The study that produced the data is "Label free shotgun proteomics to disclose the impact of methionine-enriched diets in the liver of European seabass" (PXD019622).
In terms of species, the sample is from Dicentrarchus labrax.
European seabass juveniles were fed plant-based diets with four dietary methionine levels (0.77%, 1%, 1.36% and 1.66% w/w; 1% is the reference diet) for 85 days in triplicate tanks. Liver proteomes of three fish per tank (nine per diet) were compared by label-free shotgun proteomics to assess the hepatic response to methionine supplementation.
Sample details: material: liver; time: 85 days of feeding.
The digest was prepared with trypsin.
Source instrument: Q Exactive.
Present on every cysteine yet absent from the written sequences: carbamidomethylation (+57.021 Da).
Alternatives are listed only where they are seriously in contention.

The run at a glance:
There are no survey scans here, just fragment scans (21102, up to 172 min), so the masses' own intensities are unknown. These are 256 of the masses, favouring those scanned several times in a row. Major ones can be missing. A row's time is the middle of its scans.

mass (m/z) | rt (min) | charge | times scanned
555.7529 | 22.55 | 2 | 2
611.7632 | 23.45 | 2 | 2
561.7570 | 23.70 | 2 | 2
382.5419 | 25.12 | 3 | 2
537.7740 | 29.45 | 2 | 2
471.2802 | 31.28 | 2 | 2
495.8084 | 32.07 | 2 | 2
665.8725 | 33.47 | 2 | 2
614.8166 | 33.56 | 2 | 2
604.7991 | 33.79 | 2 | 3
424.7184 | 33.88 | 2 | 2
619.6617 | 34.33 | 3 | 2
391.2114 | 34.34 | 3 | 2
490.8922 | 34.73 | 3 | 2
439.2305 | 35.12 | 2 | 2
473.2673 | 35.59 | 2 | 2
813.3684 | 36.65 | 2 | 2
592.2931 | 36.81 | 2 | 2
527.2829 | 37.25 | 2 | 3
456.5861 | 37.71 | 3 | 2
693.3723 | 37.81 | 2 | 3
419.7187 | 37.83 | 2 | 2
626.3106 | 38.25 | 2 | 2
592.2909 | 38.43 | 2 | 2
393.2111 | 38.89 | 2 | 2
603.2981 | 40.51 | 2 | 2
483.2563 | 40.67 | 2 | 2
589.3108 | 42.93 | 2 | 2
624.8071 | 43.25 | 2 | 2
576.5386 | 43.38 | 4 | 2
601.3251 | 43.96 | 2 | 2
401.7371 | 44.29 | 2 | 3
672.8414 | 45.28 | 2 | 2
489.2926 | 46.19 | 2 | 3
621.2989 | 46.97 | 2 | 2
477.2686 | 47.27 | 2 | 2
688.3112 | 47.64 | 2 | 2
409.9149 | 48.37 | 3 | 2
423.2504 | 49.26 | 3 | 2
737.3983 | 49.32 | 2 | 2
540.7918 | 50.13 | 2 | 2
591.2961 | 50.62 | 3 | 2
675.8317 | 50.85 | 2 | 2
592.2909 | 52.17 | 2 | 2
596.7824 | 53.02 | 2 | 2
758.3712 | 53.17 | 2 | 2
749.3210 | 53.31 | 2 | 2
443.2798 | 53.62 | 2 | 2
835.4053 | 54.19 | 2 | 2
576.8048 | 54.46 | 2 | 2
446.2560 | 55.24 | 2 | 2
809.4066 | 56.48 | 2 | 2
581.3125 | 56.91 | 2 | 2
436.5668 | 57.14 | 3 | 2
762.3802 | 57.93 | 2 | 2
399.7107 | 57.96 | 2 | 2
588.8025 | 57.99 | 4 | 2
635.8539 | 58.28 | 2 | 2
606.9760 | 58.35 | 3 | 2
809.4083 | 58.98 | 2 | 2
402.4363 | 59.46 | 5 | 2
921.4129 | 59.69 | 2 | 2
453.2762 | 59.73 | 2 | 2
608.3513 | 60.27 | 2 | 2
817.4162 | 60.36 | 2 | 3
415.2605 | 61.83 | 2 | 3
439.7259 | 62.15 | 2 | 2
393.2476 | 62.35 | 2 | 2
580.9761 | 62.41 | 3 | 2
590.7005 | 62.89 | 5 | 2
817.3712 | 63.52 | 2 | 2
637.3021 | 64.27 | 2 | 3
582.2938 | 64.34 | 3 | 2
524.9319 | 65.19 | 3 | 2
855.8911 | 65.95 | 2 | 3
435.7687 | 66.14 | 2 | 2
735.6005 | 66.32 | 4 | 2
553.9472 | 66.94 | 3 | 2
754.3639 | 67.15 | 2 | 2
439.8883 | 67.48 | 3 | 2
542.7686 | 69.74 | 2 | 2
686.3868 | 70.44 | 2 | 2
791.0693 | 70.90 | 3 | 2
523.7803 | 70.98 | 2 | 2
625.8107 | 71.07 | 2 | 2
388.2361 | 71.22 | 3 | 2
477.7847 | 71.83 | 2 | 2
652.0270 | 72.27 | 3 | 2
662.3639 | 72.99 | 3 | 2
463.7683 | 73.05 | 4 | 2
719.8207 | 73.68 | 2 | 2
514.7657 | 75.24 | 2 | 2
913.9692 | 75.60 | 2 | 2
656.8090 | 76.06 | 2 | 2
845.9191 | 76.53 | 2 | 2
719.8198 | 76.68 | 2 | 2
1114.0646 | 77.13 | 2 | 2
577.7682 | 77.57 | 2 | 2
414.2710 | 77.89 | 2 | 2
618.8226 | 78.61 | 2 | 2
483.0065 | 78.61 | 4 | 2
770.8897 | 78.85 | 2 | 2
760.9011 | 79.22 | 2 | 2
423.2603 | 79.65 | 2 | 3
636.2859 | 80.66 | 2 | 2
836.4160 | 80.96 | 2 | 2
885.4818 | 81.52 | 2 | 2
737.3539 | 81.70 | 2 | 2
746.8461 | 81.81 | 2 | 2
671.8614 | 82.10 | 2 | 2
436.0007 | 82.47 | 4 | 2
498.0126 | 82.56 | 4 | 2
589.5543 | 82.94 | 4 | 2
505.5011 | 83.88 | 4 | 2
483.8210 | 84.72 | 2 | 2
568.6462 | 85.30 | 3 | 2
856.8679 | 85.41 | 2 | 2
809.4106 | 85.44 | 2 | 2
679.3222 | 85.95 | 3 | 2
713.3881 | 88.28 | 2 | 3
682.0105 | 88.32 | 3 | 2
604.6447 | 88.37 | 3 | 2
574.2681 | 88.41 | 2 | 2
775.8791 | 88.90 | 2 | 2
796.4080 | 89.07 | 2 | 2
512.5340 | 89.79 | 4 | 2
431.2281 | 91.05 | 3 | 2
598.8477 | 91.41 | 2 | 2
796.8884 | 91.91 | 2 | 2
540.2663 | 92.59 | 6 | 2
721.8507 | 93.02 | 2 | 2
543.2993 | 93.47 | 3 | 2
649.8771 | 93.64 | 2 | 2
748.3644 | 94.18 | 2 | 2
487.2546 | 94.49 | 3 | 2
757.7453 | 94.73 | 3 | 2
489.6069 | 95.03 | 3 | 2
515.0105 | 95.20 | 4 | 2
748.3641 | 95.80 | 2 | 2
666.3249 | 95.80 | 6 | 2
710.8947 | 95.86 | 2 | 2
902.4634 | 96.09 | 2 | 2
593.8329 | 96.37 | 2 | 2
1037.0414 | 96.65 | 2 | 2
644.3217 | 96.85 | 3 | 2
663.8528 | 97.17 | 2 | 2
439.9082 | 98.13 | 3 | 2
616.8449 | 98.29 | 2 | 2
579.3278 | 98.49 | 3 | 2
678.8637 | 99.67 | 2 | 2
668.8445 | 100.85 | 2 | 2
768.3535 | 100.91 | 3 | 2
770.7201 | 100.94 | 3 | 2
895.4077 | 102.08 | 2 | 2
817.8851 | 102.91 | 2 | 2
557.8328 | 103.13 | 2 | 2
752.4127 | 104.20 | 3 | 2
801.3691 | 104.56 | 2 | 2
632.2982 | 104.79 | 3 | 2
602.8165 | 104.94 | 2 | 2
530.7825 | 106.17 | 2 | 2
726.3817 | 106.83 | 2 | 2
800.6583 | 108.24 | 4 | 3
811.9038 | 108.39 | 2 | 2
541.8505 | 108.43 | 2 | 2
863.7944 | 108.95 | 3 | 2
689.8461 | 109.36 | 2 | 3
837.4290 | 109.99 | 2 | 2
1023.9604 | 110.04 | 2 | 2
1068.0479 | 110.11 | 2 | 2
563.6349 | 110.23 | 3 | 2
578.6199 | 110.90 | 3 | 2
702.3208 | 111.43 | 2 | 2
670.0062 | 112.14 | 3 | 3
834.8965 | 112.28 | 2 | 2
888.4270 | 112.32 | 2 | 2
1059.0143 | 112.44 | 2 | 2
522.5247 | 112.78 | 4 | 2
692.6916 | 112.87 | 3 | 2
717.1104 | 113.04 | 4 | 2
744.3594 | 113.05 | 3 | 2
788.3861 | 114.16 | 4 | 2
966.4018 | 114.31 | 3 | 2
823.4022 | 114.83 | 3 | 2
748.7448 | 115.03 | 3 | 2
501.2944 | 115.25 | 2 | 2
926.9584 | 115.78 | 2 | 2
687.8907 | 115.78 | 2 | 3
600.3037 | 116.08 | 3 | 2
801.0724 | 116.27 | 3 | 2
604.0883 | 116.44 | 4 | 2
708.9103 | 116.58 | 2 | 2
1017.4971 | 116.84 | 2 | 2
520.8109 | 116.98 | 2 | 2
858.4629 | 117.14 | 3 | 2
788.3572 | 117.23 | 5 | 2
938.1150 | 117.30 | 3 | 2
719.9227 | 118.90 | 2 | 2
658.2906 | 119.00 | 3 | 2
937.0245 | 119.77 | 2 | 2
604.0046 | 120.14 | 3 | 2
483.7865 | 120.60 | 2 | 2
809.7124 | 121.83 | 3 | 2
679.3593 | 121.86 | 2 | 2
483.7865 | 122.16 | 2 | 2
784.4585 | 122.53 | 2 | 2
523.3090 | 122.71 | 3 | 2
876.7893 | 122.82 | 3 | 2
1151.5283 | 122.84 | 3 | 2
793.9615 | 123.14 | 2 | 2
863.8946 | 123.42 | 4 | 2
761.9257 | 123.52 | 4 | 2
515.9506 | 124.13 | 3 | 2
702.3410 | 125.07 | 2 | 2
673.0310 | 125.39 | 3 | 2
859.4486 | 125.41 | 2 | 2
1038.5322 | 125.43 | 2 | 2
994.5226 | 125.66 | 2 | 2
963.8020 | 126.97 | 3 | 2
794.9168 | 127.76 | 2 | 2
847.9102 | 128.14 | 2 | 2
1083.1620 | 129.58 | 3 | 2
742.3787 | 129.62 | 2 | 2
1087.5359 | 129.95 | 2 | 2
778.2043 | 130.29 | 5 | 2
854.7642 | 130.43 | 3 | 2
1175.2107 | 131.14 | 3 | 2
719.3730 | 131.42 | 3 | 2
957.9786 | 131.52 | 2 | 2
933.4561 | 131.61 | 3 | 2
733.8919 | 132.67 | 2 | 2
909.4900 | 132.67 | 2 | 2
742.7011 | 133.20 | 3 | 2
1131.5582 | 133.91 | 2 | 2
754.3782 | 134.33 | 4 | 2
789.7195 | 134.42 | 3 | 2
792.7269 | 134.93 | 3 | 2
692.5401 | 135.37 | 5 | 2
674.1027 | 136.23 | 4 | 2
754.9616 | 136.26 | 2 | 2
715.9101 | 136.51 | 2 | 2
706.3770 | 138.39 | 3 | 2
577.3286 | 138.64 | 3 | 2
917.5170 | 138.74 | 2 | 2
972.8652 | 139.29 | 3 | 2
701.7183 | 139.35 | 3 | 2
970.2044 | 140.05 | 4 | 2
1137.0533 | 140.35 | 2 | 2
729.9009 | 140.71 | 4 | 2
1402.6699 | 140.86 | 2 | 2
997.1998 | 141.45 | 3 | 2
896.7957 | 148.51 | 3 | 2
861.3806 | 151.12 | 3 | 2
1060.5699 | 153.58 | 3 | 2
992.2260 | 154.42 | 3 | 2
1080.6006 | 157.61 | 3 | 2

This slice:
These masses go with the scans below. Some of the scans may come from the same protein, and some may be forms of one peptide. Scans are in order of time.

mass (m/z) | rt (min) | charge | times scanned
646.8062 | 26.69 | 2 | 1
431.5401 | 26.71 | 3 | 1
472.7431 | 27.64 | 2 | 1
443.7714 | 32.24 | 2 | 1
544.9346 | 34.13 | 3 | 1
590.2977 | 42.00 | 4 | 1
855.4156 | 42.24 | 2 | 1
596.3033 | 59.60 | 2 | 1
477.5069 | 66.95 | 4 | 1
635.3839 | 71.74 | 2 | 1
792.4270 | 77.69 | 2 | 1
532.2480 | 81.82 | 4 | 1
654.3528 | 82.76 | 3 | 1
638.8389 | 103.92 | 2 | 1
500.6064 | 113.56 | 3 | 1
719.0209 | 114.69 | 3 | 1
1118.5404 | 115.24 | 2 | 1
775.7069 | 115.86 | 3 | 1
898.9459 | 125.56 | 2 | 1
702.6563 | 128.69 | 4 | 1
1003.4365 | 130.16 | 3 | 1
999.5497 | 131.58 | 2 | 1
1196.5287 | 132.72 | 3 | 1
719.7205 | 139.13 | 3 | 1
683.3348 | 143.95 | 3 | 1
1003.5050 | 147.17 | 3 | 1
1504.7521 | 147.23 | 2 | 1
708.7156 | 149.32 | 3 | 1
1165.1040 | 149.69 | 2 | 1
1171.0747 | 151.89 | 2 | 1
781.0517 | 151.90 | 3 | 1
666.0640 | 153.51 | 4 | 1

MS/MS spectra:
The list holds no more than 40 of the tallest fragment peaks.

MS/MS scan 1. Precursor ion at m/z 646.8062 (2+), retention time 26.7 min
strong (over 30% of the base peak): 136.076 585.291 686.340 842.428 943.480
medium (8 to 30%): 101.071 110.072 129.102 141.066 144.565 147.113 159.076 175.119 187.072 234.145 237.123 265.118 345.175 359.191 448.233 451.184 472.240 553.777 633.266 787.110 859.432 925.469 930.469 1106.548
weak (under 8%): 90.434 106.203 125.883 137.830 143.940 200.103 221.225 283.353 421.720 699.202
Assignment: GEYTGVTHCLR (99%)
From: Mitochondrial dicarboxylate carrier (slc25a10b, A0A8P4GS38)
Fragment annotation: y1 at 175.119, y3 at 448.233, y4 at 585.291, y5 at 686.340, y7 at 842.428, y7^2 at 421.720, y8 at 943.480, y8^2 at 472.240, y9 at 1106.548, y9^2 at 553.777, b2 at 187.072, b4 at 451.184, y8-H2O at 925.469, a2 at 159.076, int YT-CO at 237.123, int YT at 265.118, int TGVT at 359.191, immonium H at 110.072, immonium Y at 136.076

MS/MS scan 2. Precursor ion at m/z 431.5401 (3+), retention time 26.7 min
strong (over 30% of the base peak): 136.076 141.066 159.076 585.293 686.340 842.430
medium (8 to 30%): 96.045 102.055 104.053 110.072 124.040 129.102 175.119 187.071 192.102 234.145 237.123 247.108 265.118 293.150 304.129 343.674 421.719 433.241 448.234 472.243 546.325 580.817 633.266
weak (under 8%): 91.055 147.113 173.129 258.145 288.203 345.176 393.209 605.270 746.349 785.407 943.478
The same neutral mass as scan 1, at another charge and at about the same time. Shared peaks include that scan's y1, y3, y4, y5, y7, y7^2, y8 and y8^2.
Assignment: GEYTGVTHCLR (99%)
From: Mitochondrial dicarboxylate carrier (slc25a10b, A0A8P4GS38)
Fragment annotation: y1 at 175.119, y2 at 288.203, y3 at 448.234, y4 at 585.293, y4^2 at 293.150, y5 at 686.340, y5^2 at 343.674, y6 at 785.407, y6^2 at 393.209, y7 at 842.430, y7^2 at 421.719, y8 at 943.478, y8^2 at 472.243, b2 at 187.071, a2 at 159.076, int YT-CO at 237.123, int YT-H2O at 247.108, int TGV at 258.145, int YT at 265.118, immonium E at 102.055, immonium H at 110.072, immonium Y at 136.076
Probable second peptide in the scan: MSREEILAQSK, 3+, precursor 431.23. Ions: y1 at 147.113, y2 at 234.145, y4 at 433.241, y5 at 546.325, b5 at 633.266, b6 at 746.349

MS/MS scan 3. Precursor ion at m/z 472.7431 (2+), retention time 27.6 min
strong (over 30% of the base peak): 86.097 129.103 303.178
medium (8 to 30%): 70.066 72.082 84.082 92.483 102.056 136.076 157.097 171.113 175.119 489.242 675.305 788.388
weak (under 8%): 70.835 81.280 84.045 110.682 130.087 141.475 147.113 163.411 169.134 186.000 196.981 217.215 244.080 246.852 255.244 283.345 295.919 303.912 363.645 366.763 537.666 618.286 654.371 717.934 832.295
Assignment: GVLGEADQR (99%)
From: Alanine--tRNA ligase (AARS, A0A8P4G209)
Fragment annotation: y1 at 175.119, y2 at 303.178, y4 at 489.242, y5 at 618.286, y6 at 675.305, y7 at 788.388, b2 at 157.097, a2 at 129.103, int LG at 171.113, immonium V at 72.082, immonium E-H2O at 84.045, immonium L/I at 86.097, immonium E at 102.056

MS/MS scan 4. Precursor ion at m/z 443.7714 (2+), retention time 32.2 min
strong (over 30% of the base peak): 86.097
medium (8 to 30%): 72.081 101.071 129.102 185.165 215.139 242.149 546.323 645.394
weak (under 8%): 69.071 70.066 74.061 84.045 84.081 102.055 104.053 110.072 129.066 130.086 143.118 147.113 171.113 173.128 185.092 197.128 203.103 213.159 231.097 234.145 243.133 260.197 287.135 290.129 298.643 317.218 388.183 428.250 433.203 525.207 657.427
Assignment: GAIVTQGLK (90%)
From: Alpha-2-macroglobulin (LOC127362165, A0A8P4G730)
Fragment annotation: y1 at 147.113, y2 at 260.197, y3 at 317.218, y5 at 546.323, y6 at 645.394, b2 at 129.066, b3 at 242.149, y1-H2O at 129.102, y1-NH3 at 130.086, y4-NH3 at 428.250, a2 at 101.071, int GL-CO at 143.118, int GL at 171.113, int IV-CO at 185.165, int IV at 213.159, int TQG at 287.135, immonium V at 72.081, immonium T at 74.061, immonium Q-NH3 at 84.045, immonium K-NH3 at 84.081, immonium L/I at 86.097

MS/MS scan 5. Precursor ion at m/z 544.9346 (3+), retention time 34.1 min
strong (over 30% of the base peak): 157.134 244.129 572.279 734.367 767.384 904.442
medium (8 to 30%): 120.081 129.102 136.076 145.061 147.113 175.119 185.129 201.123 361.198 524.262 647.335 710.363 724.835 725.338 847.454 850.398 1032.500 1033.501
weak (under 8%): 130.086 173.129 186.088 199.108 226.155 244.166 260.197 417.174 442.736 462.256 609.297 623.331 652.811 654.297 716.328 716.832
Assignment: ALSGSGQQHGSVYWR (99%)
From: Xylulose kinase (xylb, A0A8C4E9E2)
Fragment annotation: y1 at 175.119, y2 at 361.198, y3 at 524.262, y4 at 623.331, y5 at 710.363, y6 at 767.384, y7 at 904.442, y8 at 1032.500, y10^2 at 609.297, y11^2 at 652.811, y13^2 at 724.835, b2 at 185.129, y13-NH3^2 at 716.328, a2 at 157.134, a3 at 244.166, int SG at 145.061, int LS-CO at 173.129, int GQ at 186.088, int LS at 201.123, int GSV at 244.129, immonium Y at 136.076, y13-NH3^2 M+1 at 716.832, y13^2 M+1 at 725.338, y8 M+1 at 1033.501

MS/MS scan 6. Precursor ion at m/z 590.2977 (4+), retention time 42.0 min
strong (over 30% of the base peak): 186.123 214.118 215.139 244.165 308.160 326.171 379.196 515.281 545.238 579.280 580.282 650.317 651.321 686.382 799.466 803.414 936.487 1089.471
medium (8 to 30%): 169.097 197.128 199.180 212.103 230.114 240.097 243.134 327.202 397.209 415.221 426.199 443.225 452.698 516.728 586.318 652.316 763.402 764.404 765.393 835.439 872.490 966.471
Assignment: HTHVQDGEAGGITQQIGATNVPK (90%)
From: Eukaryotic translation initiation factor 5B (eif5b, A0A8C4DPE4)
Fragment annotation: y2 at 244.165, y7 at 686.382, y8 at 799.466, b8^2 at 452.698, b10^2 at 516.728, b11 at 1089.471, b11^2 at 545.238, int GAT-H2O at 212.103, int GAT at 230.114
Probable second peptide in the scan: EITALAPSTM(ox)K, 2+, precursor 589.31. Ions: b2 at 243.134, b4 at 415.221, y5 at 579.280, y6 at 650.317, y7 at 763.402

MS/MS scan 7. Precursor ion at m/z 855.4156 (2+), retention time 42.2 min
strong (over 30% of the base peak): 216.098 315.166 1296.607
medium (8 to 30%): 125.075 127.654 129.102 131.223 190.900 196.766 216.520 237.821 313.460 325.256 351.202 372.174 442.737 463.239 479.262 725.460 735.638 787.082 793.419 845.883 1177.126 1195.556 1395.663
Assignment: SQVVTNCQNTVQGFK (99%)
From: Heat shock protein 4a (hspa4a, A0A8C4EHN0)
Fragment annotation: y3 at 351.202, y4 at 479.262, y7 at 793.419, y10 at 1195.556, y11 at 1296.607, y12 at 1395.663, b2 at 216.098, b3 at 315.166, y1-H2O at 129.102

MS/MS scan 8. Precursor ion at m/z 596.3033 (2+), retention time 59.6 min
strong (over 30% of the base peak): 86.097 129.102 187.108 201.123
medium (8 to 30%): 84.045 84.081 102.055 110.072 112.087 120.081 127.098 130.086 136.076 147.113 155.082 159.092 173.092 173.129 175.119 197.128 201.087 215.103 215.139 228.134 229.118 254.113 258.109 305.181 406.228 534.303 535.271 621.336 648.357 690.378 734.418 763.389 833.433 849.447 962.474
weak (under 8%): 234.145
Assignment: EAAADLSPYVR (95%)
From: AP-3 complex subunit beta (ap3b1a, A0A8C4IDT9)
Fragment annotation: y1 at 175.119, y4 at 534.303, y5 at 621.336, y6 at 734.418, y7 at 849.447, b2 at 201.087, b3-H2O at 254.113, a1 at 102.055, a2 at 173.092, int AAD at 258.109, immonium E-H2O at 84.045, immonium L/I at 86.097, immonium R-NH3 at 112.087, immonium Y at 136.076
Probable second peptide in the scan: DLEGQIETASK, 2+, precursor 595.80. Ions: y1 at 147.113, b2 at 229.118, y2 at 234.145, y3 at 305.181, y4 at 406.228, y5 at 535.271, y6 at 648.357, y8 at 833.433, y9 at 962.474

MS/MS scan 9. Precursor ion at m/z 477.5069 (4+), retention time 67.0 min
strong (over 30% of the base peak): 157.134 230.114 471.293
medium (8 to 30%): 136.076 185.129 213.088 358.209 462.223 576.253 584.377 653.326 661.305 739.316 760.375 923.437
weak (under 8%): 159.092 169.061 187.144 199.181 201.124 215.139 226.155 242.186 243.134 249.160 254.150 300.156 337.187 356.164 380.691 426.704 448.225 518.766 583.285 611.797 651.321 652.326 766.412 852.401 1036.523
Assignment: unassigned

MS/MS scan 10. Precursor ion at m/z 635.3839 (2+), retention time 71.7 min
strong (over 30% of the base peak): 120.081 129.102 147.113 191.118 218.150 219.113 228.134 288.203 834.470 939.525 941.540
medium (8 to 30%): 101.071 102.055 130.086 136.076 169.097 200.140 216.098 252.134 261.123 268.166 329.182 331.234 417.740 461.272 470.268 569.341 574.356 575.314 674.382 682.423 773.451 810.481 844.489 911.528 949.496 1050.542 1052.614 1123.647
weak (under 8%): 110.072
Assignment: RLLEGLQELAK (85%)
From: Tetratricopeptide repeat protein 38 (ttc38, A0A8P4K8A1)
Fragment annotation: y1 at 147.113, y2 at 218.150, y3 at 331.234, b5 at 569.341, b6 at 682.423, b7 at 810.481, b8 at 939.525, b8^2 at 470.268, b9 at 1052.614, b10 at 1123.647, y1-H2O at 129.102, y1-NH3 at 130.086, y2-H2O at 200.140, a8 at 911.528, immonium Q at 101.071, immonium E at 102.055
Probable second peptide in the scan: INTPAVVTADLR, 2+, precursor 635.36. Ions: b2 at 228.134, y2 at 288.203, b3 at 329.182, y5 at 575.314, y6 at 674.382, y7 at 773.451, y8 at 844.489, y9 at 941.540

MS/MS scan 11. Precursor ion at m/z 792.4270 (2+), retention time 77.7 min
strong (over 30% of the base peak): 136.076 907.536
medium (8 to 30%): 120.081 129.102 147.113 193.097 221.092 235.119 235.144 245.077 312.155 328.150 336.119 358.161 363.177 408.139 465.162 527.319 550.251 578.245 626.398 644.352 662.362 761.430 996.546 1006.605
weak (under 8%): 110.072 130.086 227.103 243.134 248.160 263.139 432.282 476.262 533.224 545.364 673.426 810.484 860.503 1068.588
Assignment: GYDELVPHQISVVK (99%)
From: Glycogen debranching enzyme (agla, A0A8P4GJJ5)
Fragment annotation: y1 at 147.113, y4 at 432.282, y5 at 545.364, y6 at 673.426, y7 at 810.484, y8 at 907.536, y9 at 1006.605, b2 at 221.092, b3 at 336.119, b4 at 465.162, b5 at 578.245, y1-H2O at 129.102, y1-NH3 at 130.086, a2 at 193.097, a5 at 550.251, int PH at 235.119, int EL at 243.134, int DE at 245.077, int DEL at 358.161, int PHQ at 363.177, int YDE at 408.139, int PHQI at 476.262, int PHQISV at 662.362, immonium H at 110.072, immonium Y at 136.076

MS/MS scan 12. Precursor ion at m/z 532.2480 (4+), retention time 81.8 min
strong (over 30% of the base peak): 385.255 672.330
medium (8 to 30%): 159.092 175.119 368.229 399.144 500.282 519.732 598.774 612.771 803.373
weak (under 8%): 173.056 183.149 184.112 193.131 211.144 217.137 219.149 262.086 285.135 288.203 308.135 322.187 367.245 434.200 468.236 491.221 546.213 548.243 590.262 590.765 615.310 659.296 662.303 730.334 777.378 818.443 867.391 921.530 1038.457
Assignment: TCHFLAHNGWVMGDDPLR (99%)
From: Glycogen debranching enzyme (agla, A0A8P4GJJ5)
Fragment annotation: y1 at 175.119, y2 at 288.203, y3 at 385.255, y3^2 at 193.131, y4 at 500.282, y5 at 615.310, y6 at 672.330, y7 at 803.373, b2 at 262.086, b3 at 399.144, b4 at 546.213, b5 at 659.296, b6 at 730.334, b7 at 867.391, b7^2 at 434.200, b8^2 at 491.221, b9 at 1038.457, b9^2 at 519.732, b10^2 at 612.771, b11^2 at 662.303, y3-H2O at 367.245, y3-NH3 at 368.229, int GD at 173.056, int PL-CO at 183.149, int PL at 211.144, int HF at 285.135, int LAH at 322.187, immonium W at 159.092

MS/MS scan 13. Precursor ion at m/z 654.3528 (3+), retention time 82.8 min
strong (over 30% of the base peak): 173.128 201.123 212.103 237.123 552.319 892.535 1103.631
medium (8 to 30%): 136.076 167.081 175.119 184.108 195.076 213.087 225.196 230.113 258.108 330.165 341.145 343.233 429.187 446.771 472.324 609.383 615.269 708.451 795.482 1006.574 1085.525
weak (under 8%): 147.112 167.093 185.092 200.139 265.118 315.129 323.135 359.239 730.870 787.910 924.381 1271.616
Assignment: SLETQEGLPNPSVHLALR (99%)
From: Transcobalamin-like C-terminal domain-containing protein (tcn2, A0A8C4IJE5)
Fragment annotation: y1 at 175.119, y3 at 359.239, y4 at 472.324, y5 at 609.383, y6 at 708.451, y7 at 795.482, y8 at 892.535, y8^2 at 446.771, y9 at 1006.574, y10 at 1103.631, y10^2 at 552.319, b2 at 201.123, b3 at 330.165, a2 at 173.128, int PS-H2O at 167.081, int PN-CO at 184.108, int PS at 185.092, int PN at 212.103, int TQ at 230.113, int QE at 258.108, int QEG at 315.129

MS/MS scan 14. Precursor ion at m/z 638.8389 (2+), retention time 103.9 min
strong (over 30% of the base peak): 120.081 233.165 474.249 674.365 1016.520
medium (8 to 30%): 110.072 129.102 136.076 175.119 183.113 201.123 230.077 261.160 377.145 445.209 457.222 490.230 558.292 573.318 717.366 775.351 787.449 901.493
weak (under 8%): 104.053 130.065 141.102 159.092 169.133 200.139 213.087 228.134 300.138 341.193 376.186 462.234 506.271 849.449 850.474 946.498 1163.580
Assignment: LFDNITVPMAR (99%)
From: AP-3 complex subunit beta (ap3b1a, A0A8C4IDT9)
Fragment annotation: y1 at 175.119, y4 at 474.249, y5 at 573.318, y6 at 674.365, y7 at 787.449, y8 at 901.493, y9 at 1016.520, y10 at 1163.580, b2 at 261.160, b3 at 376.186, b4 at 490.230, y4-NH3 at 457.222, a2 at 233.165, a4 at 462.234, int TV-H2O at 183.113, int NI-CO at 200.139, int TV at 201.123, int NI at 228.134, int DN at 230.077, int PMA at 300.138, int FDN at 377.145, immonium M at 104.053, immonium F at 120.081

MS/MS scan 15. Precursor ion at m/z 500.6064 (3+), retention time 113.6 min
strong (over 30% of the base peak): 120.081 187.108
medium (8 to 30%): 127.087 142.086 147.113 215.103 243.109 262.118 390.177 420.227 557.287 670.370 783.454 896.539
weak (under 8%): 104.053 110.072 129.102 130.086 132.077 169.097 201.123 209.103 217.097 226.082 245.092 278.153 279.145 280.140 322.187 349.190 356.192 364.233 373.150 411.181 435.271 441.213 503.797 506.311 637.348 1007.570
Assignment: DVFNQLLIHAAMK (99%)
From: Tetratricopeptide repeat protein 38 (ttc38, A0A8P4K8A1)
Fragment annotation: y1 at 147.113, y2 at 278.153, y3 at 349.190, y4 at 420.227, y5 at 557.287, y5^2 at 279.145, y6 at 670.370, y7 at 783.454, y8 at 896.539, b2 at 215.103, y1-H2O at 129.102, y1-NH3 at 130.086, y9-NH3 at 1007.570, a2 at 187.108, int HA at 209.103, int NQ at 243.109, int FN at 262.118, int HAA at 280.140, int IHA at 322.187, int NQL at 356.192, int LIH at 364.233, int FNQ at 390.177, int HAAM at 411.181, int LIHA at 435.271, immonium M at 104.053, immonium H at 110.072, immonium F at 120.081

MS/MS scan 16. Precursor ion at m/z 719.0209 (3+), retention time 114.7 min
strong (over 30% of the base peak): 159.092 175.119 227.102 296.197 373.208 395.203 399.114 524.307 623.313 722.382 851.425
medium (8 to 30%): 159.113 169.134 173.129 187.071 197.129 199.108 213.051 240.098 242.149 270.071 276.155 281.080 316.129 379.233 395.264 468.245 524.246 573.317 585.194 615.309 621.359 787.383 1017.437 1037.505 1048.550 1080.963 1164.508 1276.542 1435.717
Assignment: PVVVEPLEQFDDEDGLPEK (99%)
From: Splicing factor proline/glutamine-rich (sfpq, A0A8P4KGM0)
Fragment annotation: y2 at 276.155, y3 at 373.208, y7 at 787.383, y9 at 1017.437, y10 at 1164.508, b2 at 197.129, b3 at 296.197, b4 at 395.264, b5 at 524.307, b6 at 621.359, a2 at 169.134, int PLEQ at 468.245, int PLEQF at 615.309

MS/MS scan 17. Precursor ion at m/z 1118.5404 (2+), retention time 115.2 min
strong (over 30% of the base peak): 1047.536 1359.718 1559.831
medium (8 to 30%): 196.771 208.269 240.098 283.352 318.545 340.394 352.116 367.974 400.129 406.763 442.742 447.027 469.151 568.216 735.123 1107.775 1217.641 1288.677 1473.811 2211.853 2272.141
Assignment: EQCCVSLAAGLPHFSSGIFR (90%)
From: Glycogen debranching enzyme (agla, A0A8P4GJJ5)
Fragment annotation: y9 at 1047.536, y11 at 1217.641, y12 at 1288.677, y13 at 1359.718, y15 at 1559.831, b2-H2O at 240.098, b3-H2O at 400.129

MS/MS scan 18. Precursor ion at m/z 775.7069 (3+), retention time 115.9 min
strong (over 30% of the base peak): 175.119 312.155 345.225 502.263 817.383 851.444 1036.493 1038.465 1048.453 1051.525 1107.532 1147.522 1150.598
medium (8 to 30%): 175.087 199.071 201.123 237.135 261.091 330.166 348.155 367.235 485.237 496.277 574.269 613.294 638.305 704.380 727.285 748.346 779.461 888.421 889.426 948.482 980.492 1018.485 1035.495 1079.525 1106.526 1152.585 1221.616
Assignment: LDNCHSTPLHVAEFMLDVAR (99%)
From: Glycogen debranching enzyme (agla, A0A8P4GJJ5)
Fragment annotation: y1 at 175.119, y3 at 345.225, y6 at 704.380, y7 at 851.444, y8 at 980.492, y9 at 1051.525, y10 at 1150.598, y19^2 at 1106.526, b6 at 727.285, b9 at 1038.465, a2 at 201.123, int AEF at 348.155
Probable second peptide in the scan: ESIIAFAWEPNGSK, 2+, precursor 774.89. Ions: b3 at 330.166, y5 at 502.263, y7 at 817.383, y8 at 888.421, y9 at 1035.495

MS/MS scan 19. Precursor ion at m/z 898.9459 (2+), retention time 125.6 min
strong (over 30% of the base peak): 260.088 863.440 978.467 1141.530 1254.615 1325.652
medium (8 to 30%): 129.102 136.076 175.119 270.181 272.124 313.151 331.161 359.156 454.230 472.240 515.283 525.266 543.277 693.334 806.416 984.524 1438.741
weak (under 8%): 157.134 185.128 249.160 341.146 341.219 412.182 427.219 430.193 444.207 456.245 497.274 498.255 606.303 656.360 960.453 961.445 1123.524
Assignment: SDGVLALYN(deam)GLSASLCR (99%)
From: Mitochondrial dicarboxylate carrier (slc25a10b, A0A8P4GS38)
Fragment annotation: y1 at 175.119, y5 at 606.303, y6 at 693.334, y7 at 806.416, y8 at 863.440, y9 at 978.467, y10 at 1141.530, y11 at 1254.615, y12 at 1325.652, y13 at 1438.741, b3 at 260.088, b4 at 359.156, b5 at 472.240, b6 at 543.277, b7 at 656.360, y9-H2O at 960.453, y9-NH3 at 961.445, y10-H2O at 1123.524, b4-H2O at 341.146, b5-H2O at 454.230, b6-H2O at 525.266, a4 at 331.161, a6 at 515.283, int LA-CO at 157.134, int LA at 185.128, int GVL at 270.181, int DGV at 272.124, int GVLA at 341.219, immonium Y at 136.076

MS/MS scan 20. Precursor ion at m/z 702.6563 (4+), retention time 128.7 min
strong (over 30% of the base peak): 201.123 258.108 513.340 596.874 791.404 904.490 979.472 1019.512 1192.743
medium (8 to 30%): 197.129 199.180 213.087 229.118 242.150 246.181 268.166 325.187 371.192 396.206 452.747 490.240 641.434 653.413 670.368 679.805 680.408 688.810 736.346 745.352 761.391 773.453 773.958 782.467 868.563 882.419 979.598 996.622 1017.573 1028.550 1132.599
Assignment: DIPINHSLELIQELPVQNLKPAVVK (90%)
From: a variant or close relative of Alpha-2-macroglobulin (LOC127362165, A0A8P4G730)
Fragment annotation: y2 at 246.181, y5 at 513.340, y6 at 641.434, y8 at 868.563, y9 at 996.622, y11 at 1192.743, y11^2 at 596.874, y12^2 at 653.413, b2 at 229.118, b9 at 1019.512, b10 at 1132.599, y9-NH3 at 979.598, y14-NH3^2 at 773.453, a2 at 201.123, int PV at 197.129, int IQ at 242.150, int QE at 258.108, int PAV at 268.166, int PIN at 325.187, int IQE at 371.192, int PVQNLK at 680.408, y14-NH3^2 M+1 at 773.958

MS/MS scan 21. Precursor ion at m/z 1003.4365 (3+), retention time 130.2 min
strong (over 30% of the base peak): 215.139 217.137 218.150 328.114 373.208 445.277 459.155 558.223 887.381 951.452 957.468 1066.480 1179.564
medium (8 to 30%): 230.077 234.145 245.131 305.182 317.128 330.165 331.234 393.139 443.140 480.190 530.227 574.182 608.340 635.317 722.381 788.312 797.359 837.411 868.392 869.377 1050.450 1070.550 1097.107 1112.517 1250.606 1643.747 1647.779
Assignment: TLDPDDMVYCGVYDNALDNDNYNLAK (99%)
From: Glycogen debranching enzyme (agla, A0A8P4GJJ5)
Fragment annotation: y2 at 218.150, y3 at 331.234, y4 at 445.277, y5 at 608.340, y6 at 722.381, y7 at 837.411, y8 at 951.452, y9 at 1066.480, y10 at 1179.564, y11 at 1250.606, b2 at 215.139, b3 at 330.165, b7 at 788.312, b8 at 887.381, b9 at 1050.450, b8-H2O at 869.377, int DN at 230.077, int CGV at 317.128, int DPD at 328.114, int YDN at 393.139, int DPDD at 443.140, int PDDM at 459.155, int VYCG at 480.190, int PDDMV at 558.223

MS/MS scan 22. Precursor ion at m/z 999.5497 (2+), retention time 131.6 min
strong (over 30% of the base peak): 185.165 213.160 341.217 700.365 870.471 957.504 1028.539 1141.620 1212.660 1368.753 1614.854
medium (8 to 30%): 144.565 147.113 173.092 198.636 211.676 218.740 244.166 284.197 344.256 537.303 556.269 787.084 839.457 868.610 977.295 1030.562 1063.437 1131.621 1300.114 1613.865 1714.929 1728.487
Assignment: IVATGSTGVALASGIYNYLK (99%)
From: Alpha-N-acetylglucosaminidase (naglu, A0A8C4HXA3)
Fragment annotation: y1 at 147.113, y4 at 537.303, y5 at 700.365, y7 at 870.471, y8 at 957.504, y9 at 1028.539, y10 at 1141.620, y11 at 1212.660, y13 at 1368.753, y16 at 1613.865, b2 at 213.160, b3 at 284.197, b10-H2O at 839.457, a2 at 185.165, int AT at 173.092, int GVAL at 341.217, y16 M+1 at 1614.854

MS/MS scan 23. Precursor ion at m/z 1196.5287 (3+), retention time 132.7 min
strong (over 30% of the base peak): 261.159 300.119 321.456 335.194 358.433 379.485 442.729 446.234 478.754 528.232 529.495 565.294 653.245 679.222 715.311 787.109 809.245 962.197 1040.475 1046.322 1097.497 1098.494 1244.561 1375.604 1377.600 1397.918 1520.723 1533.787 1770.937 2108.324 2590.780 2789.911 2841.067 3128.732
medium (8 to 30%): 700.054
Assignment: unidentified

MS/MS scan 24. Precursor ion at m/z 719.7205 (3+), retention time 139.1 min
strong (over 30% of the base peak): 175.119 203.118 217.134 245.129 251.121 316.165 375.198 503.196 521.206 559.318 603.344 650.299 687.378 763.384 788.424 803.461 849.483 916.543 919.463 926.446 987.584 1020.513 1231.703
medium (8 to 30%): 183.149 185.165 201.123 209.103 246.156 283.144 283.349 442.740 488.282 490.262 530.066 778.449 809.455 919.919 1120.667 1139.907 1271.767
Assignment: not identified

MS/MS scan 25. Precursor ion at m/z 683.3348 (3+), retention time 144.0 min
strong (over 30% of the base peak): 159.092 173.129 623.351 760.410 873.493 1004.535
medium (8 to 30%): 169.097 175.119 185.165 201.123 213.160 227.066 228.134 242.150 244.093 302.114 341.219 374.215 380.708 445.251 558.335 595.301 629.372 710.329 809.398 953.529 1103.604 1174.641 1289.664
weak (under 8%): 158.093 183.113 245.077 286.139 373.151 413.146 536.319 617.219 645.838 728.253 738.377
Assignment: SLQDEWDAVMLHSFTLR (99%)
From: Pre-mRNA-processing factor 19 (prpf19, A0A8P4GTV2)
Fragment annotation: y1 at 175.119, y4 at 536.319, y5 at 623.351, y6 at 760.410, y6^2 at 380.708, y7 at 873.493, y8 at 1004.535, y9 at 1103.604, y10 at 1174.641, y11 at 1289.664, y12^2 at 738.377, b2 at 201.123, y1-NH3 at 158.093, b2-H2O at 183.113, a2 at 173.129, int DE-H2O at 227.066, int LQ at 242.150, int QD at 244.093, int DE at 245.077, int DAV at 286.139, int WD at 302.114, int WDA at 373.151, immonium W at 159.092

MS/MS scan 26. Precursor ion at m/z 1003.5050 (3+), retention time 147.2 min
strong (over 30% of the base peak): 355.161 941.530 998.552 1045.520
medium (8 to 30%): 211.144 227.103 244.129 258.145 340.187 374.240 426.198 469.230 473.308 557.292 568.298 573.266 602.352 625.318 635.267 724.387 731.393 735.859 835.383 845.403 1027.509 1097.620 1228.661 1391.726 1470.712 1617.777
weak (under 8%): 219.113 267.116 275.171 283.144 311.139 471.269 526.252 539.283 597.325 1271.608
Assignment: SILGGEYDPLPEQAFYMVGPIEEVVQK (99%)
From: ATP synthase subunit beta (LOC127365932, A0A8C4INV2)
Fragment annotation: y2 at 275.171, y3 at 374.240, y4 at 473.308, y5 at 602.352, y6 at 731.393, y8 at 941.530, y8^2 at 471.269, y9 at 998.552, y10 at 1097.620, y11 at 1228.661, y12 at 1391.726, b6 at 557.292, b8 at 835.383, b10 at 1045.520, b12 at 1271.608, b14 at 1470.712, b15 at 1617.777, y2-NH3 at 258.145, b6-H2O at 539.283, b10-H2O at 1027.509, int PL at 211.144, int AF at 219.113, int PE at 227.103, int FY-CO at 283.144, int FY at 311.139, int LPE at 340.187, int PEQ at 355.161, int PEQA at 426.198, int PIEE at 469.230, int PIEEV at 568.298, int PEQAF at 573.266

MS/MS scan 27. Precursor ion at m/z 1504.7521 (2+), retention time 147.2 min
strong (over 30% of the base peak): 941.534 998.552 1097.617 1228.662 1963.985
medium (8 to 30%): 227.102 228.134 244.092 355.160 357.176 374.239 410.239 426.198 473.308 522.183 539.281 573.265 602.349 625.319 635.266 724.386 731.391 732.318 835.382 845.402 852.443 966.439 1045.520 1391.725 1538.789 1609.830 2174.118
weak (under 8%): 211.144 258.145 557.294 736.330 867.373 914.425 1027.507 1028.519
The same neutral mass as scan 26, at another charge and at about the same time. The peaks in common include that scan's y4, y5, y6, y8, y9, y10, y11 and y12.
Assignment: SILGGEYDPLPEQAFYMVGPIEEVVQK (99%)
From: ATP synthase subunit beta (LOC127365932, A0A8C4INV2)
Fragment annotation: y3 at 374.239, y4 at 473.308, y5 at 602.349, y6 at 731.391, y8 at 941.534, y9 at 998.552, y10 at 1097.617, y11 at 1228.662, y12 at 1391.725, y13 at 1538.789, y14 at 1609.830, y17 at 1963.985, y19 at 2174.118, b6 at 557.294, b8 at 835.382, b10 at 1045.520, y2-NH3 at 258.145, b5-H2O at 410.239, b6-H2O at 539.281, b9-H2O at 914.425, b10-H2O at 1027.507, int PL at 211.144, int PE at 227.102, int VQ at 228.134, int GGE at 244.092, int PEQ at 355.160, int LGGE at 357.176, int PEQA at 426.198, int PEQAF at 573.265, int PEQAFY at 736.330, b10-H2O M+1 at 1028.519

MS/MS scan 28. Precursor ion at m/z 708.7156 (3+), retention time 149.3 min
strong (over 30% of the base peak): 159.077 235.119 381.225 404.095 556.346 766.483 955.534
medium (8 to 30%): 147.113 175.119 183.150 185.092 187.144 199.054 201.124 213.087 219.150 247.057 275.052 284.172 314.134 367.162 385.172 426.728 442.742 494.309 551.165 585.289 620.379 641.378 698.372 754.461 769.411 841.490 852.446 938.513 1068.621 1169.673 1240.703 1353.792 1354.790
Assignment: DAPDTASLLATINSLFLPHK (98%)
From: Spermatogenesis associated 20 (spata20, A0A8C4F973)
Fragment annotation: y1 at 147.113, y2 at 284.172, y3 at 381.225, y4 at 494.309, y5 at 641.378, y6 at 754.461, y7 at 841.490, y8 at 955.534, y9 at 1068.621, y10 at 1169.673, y11 at 1240.703, y12 at 1353.792, y8-NH3 at 938.513, a2 at 159.077, int PDT at 314.134, int APDT at 385.172, int PDTASL at 585.289, y12 M+1 at 1354.790

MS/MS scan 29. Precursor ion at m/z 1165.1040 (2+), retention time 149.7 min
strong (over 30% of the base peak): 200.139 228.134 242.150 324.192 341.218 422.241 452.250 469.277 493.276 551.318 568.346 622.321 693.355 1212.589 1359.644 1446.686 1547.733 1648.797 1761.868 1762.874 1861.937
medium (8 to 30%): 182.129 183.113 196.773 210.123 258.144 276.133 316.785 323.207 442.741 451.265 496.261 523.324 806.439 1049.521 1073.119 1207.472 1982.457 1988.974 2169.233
Assignment: QVLQVLTTSFYQDIAEAFQK (99%)
From: Alpha-N-acetylglucosaminidase (naglu, A0A8C4HXA3)
Fragment annotation: y3 at 422.241, y4 at 493.276, y5 at 622.321, y6 at 693.355, y7 at 806.439, y9 at 1049.521, y10 at 1212.589, y11 at 1359.644, y12 at 1446.686, y13 at 1547.733, y14 at 1648.797, y15 at 1761.868, y17 at 1988.974, b2 at 228.134, b3 at 341.218, b4 at 469.277, b5 at 568.346, y2-NH3 at 258.144, b2-H2O at 210.123, b3-H2O at 323.207, b3-NH3 at 324.192, b4-H2O at 451.265, b4-NH3 at 452.250, b5-NH3 at 551.318, a2 at 200.139, int LQ at 242.150, int FQ at 276.133, y15 M+1 at 1762.874

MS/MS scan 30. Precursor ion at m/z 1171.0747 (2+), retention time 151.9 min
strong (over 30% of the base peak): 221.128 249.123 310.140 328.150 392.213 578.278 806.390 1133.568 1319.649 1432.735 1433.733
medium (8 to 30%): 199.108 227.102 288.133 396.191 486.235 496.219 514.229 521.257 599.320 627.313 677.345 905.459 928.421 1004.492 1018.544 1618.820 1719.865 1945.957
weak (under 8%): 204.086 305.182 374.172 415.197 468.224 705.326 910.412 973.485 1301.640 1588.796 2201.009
Assignment: TFFPETWIWDLVEVGESGTK (99%)
From: Alpha-2-macroglobulin (LOC127362165, A0A8P4G730)
Fragment annotation: y3 at 305.182, y4 at 392.213, y5 at 521.257, y6 at 578.278, y7 at 677.345, y8 at 806.390, y9 at 905.459, y10 at 1018.544, y11 at 1133.568, y12 at 1319.649, y13 at 1432.735, y14 at 1618.820, y15 at 1719.865, y17 at 1945.957, y17^2 at 973.485, b2 at 249.123, b3 at 396.191, y12-H2O at 1301.640, b6-H2O at 705.326, b8-H2O at 1004.492, a2 at 221.128, int PE-CO at 199.108, int PE at 227.102, int TW at 288.133, int PET-H2O at 310.140, int PET at 328.150, int FPE at 374.172, int IWD at 415.197, int PETW at 514.229, int PETWI at 627.313, y13 M+1 at 1433.733

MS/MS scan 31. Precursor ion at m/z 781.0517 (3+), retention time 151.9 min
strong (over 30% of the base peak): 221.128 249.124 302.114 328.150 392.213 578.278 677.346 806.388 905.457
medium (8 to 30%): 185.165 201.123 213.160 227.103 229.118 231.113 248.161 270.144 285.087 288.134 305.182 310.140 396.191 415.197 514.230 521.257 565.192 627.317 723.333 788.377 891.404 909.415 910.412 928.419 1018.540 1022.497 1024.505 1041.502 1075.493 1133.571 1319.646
The same neutral mass as scan 30, in a different charge state and at about the same time. Shared peaks include scan 30's y5, y6, y7, y8, y9, y10, y11 and y12.
Assignment: TFFPETWIWDLVEVGESGTK (99%)
From: Alpha-2-macroglobulin (LOC127362165, A0A8P4G730)
Fragment annotation: y2 at 248.161, y3 at 305.182, y4 at 392.213, y5 at 521.257, y6 at 578.278, y7 at 677.346, y8 at 806.388, y9 at 905.457, y10 at 1018.540, y11 at 1133.571, y12 at 1319.646, b2 at 249.124, b3 at 396.191, b6 at 723.333, b7 at 909.415, b8 at 1022.497, y8-H2O at 788.377, b2-H2O at 231.113, b7-H2O at 891.404, a2 at 221.128, int LV-CO at 185.165, int DL-CO at 201.123, int LV at 213.160, int PE at 227.103, int DL at 229.118, int TW at 288.134, int WD at 302.114, int PET-H2O at 310.140, int PET at 328.150, int IWD at 415.197, int PETW at 514.230, int PETWI at 627.317, b7 M+1 at 910.412

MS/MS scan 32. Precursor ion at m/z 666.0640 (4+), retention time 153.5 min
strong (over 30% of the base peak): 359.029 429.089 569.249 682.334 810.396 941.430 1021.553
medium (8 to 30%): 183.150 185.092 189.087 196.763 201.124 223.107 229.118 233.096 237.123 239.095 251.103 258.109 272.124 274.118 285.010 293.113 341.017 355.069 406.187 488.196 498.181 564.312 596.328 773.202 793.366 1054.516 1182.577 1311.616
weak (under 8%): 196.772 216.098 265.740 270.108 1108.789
Assignment: GVDLDQLLDMSYEQLMQLYCAR (90%)
From: 40S ribosomal protein S15 (A0A8C4DMJ4)
Fragment annotation: y3 at 406.187, y4 at 569.249, y5 at 682.334, y6 at 810.396, y7 at 941.430, y8 at 1054.516, y9 at 1182.577, y10 at 1311.616, b3 at 272.124, y6-NH3 at 793.366

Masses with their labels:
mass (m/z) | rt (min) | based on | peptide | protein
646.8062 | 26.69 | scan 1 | GEYTGVTHCLR | slc25a10b
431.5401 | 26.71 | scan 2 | GEYTGVTHCLR | slc25a10b
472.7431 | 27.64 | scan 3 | GVLGEADQR | AARS
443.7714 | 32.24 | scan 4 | GAIVTQGLK | Alpha-2-macroglobulin (A0A8P4G730)
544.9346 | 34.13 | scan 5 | ALSGSGQQHGSVYWR | xylb
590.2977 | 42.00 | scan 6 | HTHVQDGEAGGITQQIGATNVPK | eif5b
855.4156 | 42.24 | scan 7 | SQVVTNCQNTVQGFK | hspa4a
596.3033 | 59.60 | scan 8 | EAAADLSPYVR | ap3b1a
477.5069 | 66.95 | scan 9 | no label | -
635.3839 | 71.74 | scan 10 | RLLEGLQELAK | ttc38
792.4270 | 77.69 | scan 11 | GYDELVPHQISVVK | agla
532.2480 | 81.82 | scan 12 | TCHFLAHNGWVMGDDPLR | agla
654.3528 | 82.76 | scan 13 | SLETQEGLPNPSVHLALR | tcn2
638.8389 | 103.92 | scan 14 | LFDNITVPMAR | ap3b1a
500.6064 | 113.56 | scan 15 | DVFNQLLIHAAMK | ttc38
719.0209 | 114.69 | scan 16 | PVVVEPLEQFDDEDGLPEK | sfpq
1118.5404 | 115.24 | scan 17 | EQCCVSLAAGLPHFSSGIFR | agla
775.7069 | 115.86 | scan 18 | LDNCHSTPLHVAEFMLDVAR | agla
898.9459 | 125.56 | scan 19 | SDGVLALYN(deam)GLSASLCR | slc25a10b
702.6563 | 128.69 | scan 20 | DIPINHSLELIQELPVQNLKPAVVK | a variant or close relative of Alpha-2-macroglobulin (A0A8P4G730)
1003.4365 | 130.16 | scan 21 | TLDPDDMVYCGVYDNALDNDNYNLAK | agla
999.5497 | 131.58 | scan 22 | IVATGSTGVALASGIYNYLK | naglu
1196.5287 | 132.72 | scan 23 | no label | -
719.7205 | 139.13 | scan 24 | no label | -
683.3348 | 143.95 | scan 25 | SLQDEWDAVMLHSFTLR | prpf19
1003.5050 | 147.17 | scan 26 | SILGGEYDPLPEQAFYMVGPIEEVVQK | ATP synthase subunit beta (A0A8C4INV2)
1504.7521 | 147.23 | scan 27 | SILGGEYDPLPEQAFYMVGPIEEVVQK | ATP synthase subunit beta (A0A8C4INV2)
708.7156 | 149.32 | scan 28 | DAPDTASLLATINSLFLPHK | spata20
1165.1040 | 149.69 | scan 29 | QVLQVLTTSFYQDIAEAFQK | naglu
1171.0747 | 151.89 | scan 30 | TFFPETWIWDLVEVGESGTK | Alpha-2-macroglobulin (A0A8P4G730)
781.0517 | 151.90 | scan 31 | TFFPETWIWDLVEVGESGTK | Alpha-2-macroglobulin (A0A8P4G730)
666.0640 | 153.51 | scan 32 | GVDLDQLLDMSYEQLMQLYCAR | 40S ribosomal protein S15 (A0A8C4DMJ4)

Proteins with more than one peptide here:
- Scans 1, 2 and 19: 2 peptides of Mitochondrial dicarboxylate carrier (slc25a10b, A0A8P4GS38). These scans cover residues 53-69 and 231-241 of its 286 residues.
- Scans 4, 20, 30 and 31: 3 peptides of Alpha-2-macroglobulin (LOC127362165, A0A8P4G730) or of its close relatives.
- Scans 8 and 14: 2 peptides of AP-3 complex subunit beta (ap3b1a, A0A8C4IDT9). These scans cover residues 169-179 and 498-508 of its 1111 residues.
- Scans 10 and 15: 2 peptides of Tetratricopeptide repeat protein 38 (ttc38, A0A8P4K8A1). These scans cover residues 350-360 and 415-427 of its 466 residues.
- Scans 11, 12, 17, 18 and 21: 5 peptides of Glycogen debranching enzyme (agla, A0A8P4GJJ5). These scans cover residues 456-473, 529-548, 663-676, 1082-1101 and 1420-1445 of its 1534 residues.
- Scans 22 and 29: 2 peptides of Alpha-N-acetylglucosaminidase (naglu, A0A8C4HXA3). These scans cover residues 85-104 and 575-594 of its 751 residues.